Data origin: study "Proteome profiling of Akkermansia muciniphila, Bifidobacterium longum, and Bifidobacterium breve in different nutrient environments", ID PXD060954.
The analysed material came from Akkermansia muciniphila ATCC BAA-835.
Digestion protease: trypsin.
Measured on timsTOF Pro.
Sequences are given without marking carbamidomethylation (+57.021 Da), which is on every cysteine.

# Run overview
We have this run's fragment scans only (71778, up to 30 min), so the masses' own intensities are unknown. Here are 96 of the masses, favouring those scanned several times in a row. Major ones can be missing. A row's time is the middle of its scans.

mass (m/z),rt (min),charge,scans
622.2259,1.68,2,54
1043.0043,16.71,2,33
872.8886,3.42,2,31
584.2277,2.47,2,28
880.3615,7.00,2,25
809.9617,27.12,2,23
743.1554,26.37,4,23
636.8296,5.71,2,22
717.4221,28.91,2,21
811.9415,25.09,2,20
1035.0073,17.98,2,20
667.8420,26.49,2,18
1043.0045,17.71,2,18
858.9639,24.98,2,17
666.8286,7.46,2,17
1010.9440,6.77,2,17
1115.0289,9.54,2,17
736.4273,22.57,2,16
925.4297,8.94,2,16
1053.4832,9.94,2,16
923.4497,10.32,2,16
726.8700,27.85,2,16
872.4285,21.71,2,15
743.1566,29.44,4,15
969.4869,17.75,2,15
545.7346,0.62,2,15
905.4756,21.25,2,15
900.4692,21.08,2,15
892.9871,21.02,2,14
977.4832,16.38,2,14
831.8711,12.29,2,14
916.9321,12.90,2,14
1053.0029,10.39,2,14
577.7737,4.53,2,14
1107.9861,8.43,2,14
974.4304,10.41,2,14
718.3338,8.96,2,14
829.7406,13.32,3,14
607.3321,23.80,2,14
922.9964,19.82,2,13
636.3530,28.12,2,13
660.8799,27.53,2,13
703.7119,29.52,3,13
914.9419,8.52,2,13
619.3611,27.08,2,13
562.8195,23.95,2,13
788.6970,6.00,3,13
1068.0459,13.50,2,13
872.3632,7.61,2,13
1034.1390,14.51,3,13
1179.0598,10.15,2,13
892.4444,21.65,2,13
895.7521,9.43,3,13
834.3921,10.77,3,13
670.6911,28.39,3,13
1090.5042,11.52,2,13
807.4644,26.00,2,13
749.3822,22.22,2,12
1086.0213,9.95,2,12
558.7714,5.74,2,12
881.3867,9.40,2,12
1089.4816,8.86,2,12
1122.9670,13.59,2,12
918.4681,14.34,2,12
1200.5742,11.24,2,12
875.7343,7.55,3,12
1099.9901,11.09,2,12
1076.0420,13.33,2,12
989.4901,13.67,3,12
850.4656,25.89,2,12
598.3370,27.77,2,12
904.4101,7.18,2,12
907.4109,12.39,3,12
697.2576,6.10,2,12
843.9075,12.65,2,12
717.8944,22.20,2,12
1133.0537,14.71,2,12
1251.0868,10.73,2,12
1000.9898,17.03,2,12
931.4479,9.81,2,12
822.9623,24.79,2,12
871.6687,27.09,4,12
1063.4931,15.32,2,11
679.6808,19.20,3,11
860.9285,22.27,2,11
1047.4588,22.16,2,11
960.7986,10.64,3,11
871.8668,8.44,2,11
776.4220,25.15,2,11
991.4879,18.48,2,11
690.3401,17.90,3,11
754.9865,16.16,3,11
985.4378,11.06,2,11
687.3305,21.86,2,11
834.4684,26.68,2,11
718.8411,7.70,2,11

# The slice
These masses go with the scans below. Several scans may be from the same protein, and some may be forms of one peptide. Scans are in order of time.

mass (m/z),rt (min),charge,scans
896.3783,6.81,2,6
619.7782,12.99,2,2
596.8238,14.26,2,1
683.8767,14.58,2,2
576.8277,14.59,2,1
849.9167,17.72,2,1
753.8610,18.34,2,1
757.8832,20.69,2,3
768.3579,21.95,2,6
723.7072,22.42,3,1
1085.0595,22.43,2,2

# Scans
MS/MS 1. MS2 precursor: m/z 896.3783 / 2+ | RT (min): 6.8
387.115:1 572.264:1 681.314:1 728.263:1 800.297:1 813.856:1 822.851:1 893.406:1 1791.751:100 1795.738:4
Interpreted peaks: none made
First choice: no confident match

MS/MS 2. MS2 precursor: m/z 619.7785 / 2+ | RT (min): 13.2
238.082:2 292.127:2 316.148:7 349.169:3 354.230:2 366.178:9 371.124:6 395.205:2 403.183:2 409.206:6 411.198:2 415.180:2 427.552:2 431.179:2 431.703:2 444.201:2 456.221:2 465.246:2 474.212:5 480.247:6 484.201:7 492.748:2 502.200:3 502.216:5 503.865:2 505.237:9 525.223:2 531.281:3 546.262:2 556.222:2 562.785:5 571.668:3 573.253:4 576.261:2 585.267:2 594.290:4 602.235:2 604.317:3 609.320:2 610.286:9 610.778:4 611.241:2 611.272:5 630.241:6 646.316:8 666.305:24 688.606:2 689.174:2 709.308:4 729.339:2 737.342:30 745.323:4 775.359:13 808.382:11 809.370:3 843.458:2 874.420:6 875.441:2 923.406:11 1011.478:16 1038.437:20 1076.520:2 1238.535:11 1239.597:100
Interpreted peaks:
409.206,y3 +FDK
480.247,y4 +A
666.305,y6 +GE
737.342,y7 +A
808.382,y8 +A
923.406,y9 +D
1038.437,y10 +D
576.261,y11^2 +L
316.148,b3 +SLD
431.179,b4 +D
502.216,b5 +A
573.253,b6 +A
484.201,b5-18
403.183,a4
610.778,precursor-18^2
611.272,precursor-17^2
415.180,int. LDDA
First choice: SLDDAAGEAFDK, probability 0.99
Source protein: tRNA N6-adenosine threonylcarbamoyltransferase (tsaD, B2UQZ0)

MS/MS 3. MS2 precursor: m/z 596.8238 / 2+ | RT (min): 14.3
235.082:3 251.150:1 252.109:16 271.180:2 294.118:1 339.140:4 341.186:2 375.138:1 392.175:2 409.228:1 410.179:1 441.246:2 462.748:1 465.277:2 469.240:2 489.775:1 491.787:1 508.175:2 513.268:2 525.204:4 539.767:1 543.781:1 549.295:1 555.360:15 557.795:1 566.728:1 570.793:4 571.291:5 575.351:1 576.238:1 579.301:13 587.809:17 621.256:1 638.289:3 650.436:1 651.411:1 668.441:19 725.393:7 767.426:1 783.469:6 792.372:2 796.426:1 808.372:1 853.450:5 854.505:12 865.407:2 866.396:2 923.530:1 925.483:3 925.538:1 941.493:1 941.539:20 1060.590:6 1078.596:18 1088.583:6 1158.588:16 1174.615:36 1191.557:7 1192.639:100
Interpreted peaks:
555.360,y5
668.441,y6 +L
783.469,y7 +D
854.505,y8 +A
941.539,y9 +S
1078.596,y10 +H
252.109,b2 +NH
339.140,b3 +S
410.179,b4 +A
525.204,b5 +D
638.289,b6 +L
651.411,y6-17
923.530,y9-18
1060.590,y10-18
235.082,b2-17
508.175,b5-17
621.256,b6-17
1192.639,precursor
First choice: NHSADLPGIIR, probability 0.99
Source protein: tRNA N6-adenosine threonylcarbamoyltransferase (tsaD, B2UQZ0)

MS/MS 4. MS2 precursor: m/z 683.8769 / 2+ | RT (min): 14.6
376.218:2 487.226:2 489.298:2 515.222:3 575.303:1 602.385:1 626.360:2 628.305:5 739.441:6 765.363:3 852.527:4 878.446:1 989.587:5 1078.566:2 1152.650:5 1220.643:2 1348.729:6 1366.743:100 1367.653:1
Interpreted peaks:
376.218,y4
489.298,y5 +I
602.385,y6 +I
739.441,y7 +H
852.527,y8 +I
989.587,y9 +H
1152.650,y10 +Y
626.360,y11^2 +V
515.222,b4
628.305,b5 +I
765.363,b6 +H
878.446,b7 +I
1078.566,b9 +IS
575.303,b10^2 +A
1220.643,b11 +A
487.226,a4
1366.743,precursor
First choice: DVYHIHIISAAK, probability 0.99
Source protein: Uncharacterized protein (Amuc_0513, B2UNY1)

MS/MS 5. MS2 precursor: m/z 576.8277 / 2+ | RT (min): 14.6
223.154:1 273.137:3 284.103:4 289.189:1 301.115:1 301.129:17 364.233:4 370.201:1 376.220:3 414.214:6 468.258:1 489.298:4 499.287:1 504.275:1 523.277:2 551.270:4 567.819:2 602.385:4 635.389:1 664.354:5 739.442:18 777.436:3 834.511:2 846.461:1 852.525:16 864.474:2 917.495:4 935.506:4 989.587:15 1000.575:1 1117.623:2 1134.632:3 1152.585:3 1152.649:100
Relative to scan 4, this peptide measures about 214.10 Da lighter. Shared peaks include that scan's y4, y5, y6, y7, y8 and y9. Moved by the same mass: that scan's b4 to 301.129 (b2 here), b5 to 414.214 (b3 here), b6 to 551.270 (b4 here), b7 to 664.354 (b5 here), b9 to 864.474 (b7 here).
Interpreted peaks:
289.189,y3 +AAK
376.220,y4 +S
489.298,y5 +I
602.385,y6 +I
739.442,y7 +H
852.525,y8 +I
989.587,y9 +H
301.129,b2 +YH
414.214,b3 +I
551.270,b4 +H
664.354,b5 +I
777.436,b6 +I
864.474,b7 +S
935.506,b8 +A
468.258,b8^2
834.511,y8-18
846.461,b7-18
917.495,b8-18
273.137,a2
523.277,a4
567.819,precursor-18^2
1152.649,precursor
364.233,int. IHI
First choice: YHIHIISAAK, probability 0.99
Source protein: Uncharacterized protein (Amuc_0513, B2UNY1)

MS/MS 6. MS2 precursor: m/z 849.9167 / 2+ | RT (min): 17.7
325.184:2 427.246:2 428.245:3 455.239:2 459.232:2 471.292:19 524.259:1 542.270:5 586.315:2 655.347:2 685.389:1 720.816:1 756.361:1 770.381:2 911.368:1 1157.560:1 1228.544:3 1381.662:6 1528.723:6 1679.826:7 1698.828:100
Interpreted peaks:
471.292,y4
586.315,y5 +D
685.389,y6 +V
1157.560,y10
1381.662,y12 +HS
1528.723,y13 +F
455.239,b4
542.270,b5 +S
655.347,b6 +L
770.381,b7 +D
1228.544,b11
756.361,y13-17^2
524.259,b5-18
427.246,a4
1698.828,precursor
325.184,int. PNL
First choice: GLFHSLDEDVDPNLK, probability 0.99
Source protein: tRNA N6-adenosine threonylcarbamoyltransferase (tsaD, B2UQZ0)

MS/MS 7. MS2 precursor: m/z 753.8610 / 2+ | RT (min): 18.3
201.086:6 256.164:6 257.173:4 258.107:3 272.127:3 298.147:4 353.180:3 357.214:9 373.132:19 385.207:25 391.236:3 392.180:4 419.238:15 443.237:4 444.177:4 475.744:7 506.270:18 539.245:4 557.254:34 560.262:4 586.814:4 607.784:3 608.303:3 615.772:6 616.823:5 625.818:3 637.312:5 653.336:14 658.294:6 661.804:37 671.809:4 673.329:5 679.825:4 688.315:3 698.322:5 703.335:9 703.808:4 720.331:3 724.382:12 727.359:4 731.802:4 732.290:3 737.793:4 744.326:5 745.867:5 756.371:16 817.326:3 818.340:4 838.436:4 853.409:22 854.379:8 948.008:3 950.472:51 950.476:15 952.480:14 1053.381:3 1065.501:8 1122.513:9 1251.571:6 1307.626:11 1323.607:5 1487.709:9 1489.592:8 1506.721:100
Interpreted peaks:
419.238,y3 +FPR
506.270,y4 +S
653.336,y5 +F
724.382,y6 +A
853.409,y7 +E
950.472,y8 +P
475.744,y8^2
1065.501,y9 +D
1122.513,y10 +G
1251.571,y11 +E
661.804,y12^2 +A
256.164,b3 +LAA
385.207,b4 +E
557.254,b6 +GD
854.379,b9 +PEA
688.315,y13-18^2
539.245,b6-18
357.214,a4
1506.721,precursor
201.086,int. AE
258.107,int. AEG
373.132,int. AEGD
First choice: LAAEGDPEAFSFPR, probability 0.99
Source protein: tRNA N6-adenosine threonylcarbamoyltransferase (tsaD, B2UQZ0)

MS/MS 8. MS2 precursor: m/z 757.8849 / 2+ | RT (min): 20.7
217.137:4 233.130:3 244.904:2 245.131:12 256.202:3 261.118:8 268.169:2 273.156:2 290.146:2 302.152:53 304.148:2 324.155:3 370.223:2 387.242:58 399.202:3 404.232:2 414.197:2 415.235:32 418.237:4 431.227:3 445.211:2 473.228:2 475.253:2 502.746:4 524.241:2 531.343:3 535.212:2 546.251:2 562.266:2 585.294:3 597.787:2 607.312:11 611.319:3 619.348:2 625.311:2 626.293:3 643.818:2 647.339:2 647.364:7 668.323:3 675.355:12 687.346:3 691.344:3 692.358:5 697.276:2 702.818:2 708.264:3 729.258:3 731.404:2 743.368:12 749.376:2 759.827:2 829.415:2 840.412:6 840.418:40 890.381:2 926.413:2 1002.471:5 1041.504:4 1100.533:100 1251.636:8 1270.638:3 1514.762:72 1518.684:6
Interpreted peaks:
290.146,y2 +DR
743.368,y7
840.418,y8 +P
1100.533,y10 +PY
607.312,y11^2 +L
1270.638,y12 +G
692.358,y13^2 +L
245.131,b2 +ML
302.152,b3 +G
415.235,b4 +L
675.355,b6 +PY
217.137,a2
387.242,a4
749.376,precursor-17^2
1514.762,precursor
431.227,int. GLPY
First choice: MLGLPYPGGPEIDR, probability 0.99
Source protein: tRNA N6-adenosine threonylcarbamoyltransferase (tsaD, B2UQZ0)

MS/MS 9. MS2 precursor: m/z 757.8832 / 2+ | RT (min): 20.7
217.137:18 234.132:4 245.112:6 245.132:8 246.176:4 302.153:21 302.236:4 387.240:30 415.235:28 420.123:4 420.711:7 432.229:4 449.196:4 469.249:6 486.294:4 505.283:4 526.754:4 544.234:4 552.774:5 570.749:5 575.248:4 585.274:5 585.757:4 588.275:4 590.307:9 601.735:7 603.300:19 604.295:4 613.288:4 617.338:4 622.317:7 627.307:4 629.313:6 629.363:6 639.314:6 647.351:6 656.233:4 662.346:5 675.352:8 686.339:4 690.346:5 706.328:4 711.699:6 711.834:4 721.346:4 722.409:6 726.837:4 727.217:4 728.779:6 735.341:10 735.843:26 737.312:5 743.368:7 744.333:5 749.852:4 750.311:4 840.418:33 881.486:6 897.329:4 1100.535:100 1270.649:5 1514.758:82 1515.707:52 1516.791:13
Same precursor as scan 8 and at about the same time. Shared peaks include scan 8's b2, b3, b4, b6, y7, y8, y10 and y12.
Interpreted peaks:
686.339,y6
743.368,y7 +G
840.418,y8 +P
420.711,y8^2
1100.535,y10 +PY
1270.649,y12 +GL
245.132,b2 +ML
302.153,b3 +G
415.235,b4 +L
675.352,b6 +PY
627.307,y12-17^2
217.137,a2
387.240,a4
1514.758,precursor
First choice: MLGLPYPGGPEIDR, probability 0.99
Source protein: tRNA N6-adenosine threonylcarbamoyltransferase (tsaD, B2UQZ0)

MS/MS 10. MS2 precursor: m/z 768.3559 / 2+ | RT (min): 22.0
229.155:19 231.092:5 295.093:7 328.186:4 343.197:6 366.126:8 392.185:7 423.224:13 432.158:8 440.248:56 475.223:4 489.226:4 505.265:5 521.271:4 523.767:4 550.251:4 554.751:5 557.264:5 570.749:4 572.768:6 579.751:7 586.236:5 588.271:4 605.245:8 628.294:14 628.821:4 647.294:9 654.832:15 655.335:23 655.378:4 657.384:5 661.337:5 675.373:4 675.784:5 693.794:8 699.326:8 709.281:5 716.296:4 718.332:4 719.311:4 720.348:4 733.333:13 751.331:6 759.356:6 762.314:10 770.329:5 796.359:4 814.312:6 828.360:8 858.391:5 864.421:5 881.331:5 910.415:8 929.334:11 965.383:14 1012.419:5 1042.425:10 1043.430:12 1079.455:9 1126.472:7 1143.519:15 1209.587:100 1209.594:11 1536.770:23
Interpreted peaks: none made
First choice: no peptide assigned

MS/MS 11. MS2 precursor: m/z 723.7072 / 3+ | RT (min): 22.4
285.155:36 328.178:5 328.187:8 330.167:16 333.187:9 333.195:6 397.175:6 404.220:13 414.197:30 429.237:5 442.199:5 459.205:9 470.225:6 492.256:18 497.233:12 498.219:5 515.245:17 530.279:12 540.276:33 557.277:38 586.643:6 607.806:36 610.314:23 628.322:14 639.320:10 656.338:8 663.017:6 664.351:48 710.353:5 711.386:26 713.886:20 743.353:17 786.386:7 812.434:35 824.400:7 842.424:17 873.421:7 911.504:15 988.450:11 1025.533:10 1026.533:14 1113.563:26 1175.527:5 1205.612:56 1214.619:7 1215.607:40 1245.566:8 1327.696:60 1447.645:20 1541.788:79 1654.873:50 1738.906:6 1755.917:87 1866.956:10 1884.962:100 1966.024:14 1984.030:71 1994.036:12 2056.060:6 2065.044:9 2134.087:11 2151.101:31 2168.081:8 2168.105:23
Interpreted peaks:
333.187,y3 +TGR
404.220,y4 +A
711.386,y7 +GIH
812.434,y8 +T
911.504,y9 +V
1026.533,y10 +D
1113.563,y11 +S
1214.619,y12 +T
607.806,y12^2
1327.696,y13 +I
664.351,y13^2
713.886,y14^2 +V
1541.788,y15 +D
1654.873,y16 +L
1755.917,y17 +T
1884.962,y18 +E
1984.030,y19 +V
285.155,b3 +NAV
414.197,b4 +E
515.245,b5 +T
628.322,b6 +L
743.353,b7 +D
842.424,b8 +V
1738.906,y17-17
1866.956,y18-18
1966.024,y19-18
397.175,b4-17
497.233,b5-18
498.219,b5-17
610.314,b6-18
328.187,int. LDV
330.167,int. VET
459.205,int. ETLD
First choice: NAVETLDVITSDVTGIHATGR, probability 0.99
Source protein: Uncharacterized protein (Amuc_0513, B2UNY1)

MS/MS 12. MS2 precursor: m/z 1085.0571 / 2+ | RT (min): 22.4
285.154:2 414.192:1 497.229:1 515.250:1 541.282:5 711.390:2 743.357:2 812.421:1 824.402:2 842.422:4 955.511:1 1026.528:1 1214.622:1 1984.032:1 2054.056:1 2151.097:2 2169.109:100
The same neutral mass as scan 11, at another charge and at about the same time. Recurring here: that scan's b4, b5, b7, b8, y7, y10, y12 and y19.
Interpreted peaks:
541.282,y5
711.390,y7 +GI
1026.528,y10 +DVT
1214.622,y12 +TS
1984.032,y19
285.154,b3 +NAV
414.192,b4 +E
515.250,b5 +T
743.357,b7 +LD
842.422,b8 +V
955.511,b9 +I
497.229,b5-18
824.402,b8-18
2169.109,precursor
First choice: NAVETLDVITSDVTGIHATGR, probability 0.99
Source protein: Uncharacterized protein (Amuc_0513, B2UNY1)

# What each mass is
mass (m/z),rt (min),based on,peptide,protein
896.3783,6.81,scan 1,not assigned,-
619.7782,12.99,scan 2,SLDDAAGEAFDK,tsaD
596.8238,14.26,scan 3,NHSADLPGIIR,tsaD
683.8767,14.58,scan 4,DVYHIHIISAAK,Uncharacterized protein (B2UNY1)
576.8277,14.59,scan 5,YHIHIISAAK,Uncharacterized protein (B2UNY1)
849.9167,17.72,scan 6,GLFHSLDEDVDPNLK,tsaD
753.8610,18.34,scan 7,LAAEGDPEAFSFPR,tsaD
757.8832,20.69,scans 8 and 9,MLGLPYPGGPEIDR,tsaD
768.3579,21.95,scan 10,not assigned,-
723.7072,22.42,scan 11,NAVETLDVITSDVTGIHATGR,Uncharacterized protein (B2UNY1)
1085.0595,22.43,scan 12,NAVETLDVITSDVTGIHATGR,Uncharacterized protein (B2UNY1)

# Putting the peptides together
- Scans 2, 3, 6, 7, 8 and 9: 5 peptides of tRNA N6-adenosine threonylcarbamoyltransferase (tsaD, B2UQZ0). These scans cover residues 59-69, 166-177, 181-208 and 332-346 of its 360 residues.
- Scans 4, 5, 11 and 12: 3 peptides of Uncharacterized protein (Amuc_0513, B2UNY1). These scans cover residues 695-715 and 722-733 of its 733 residues.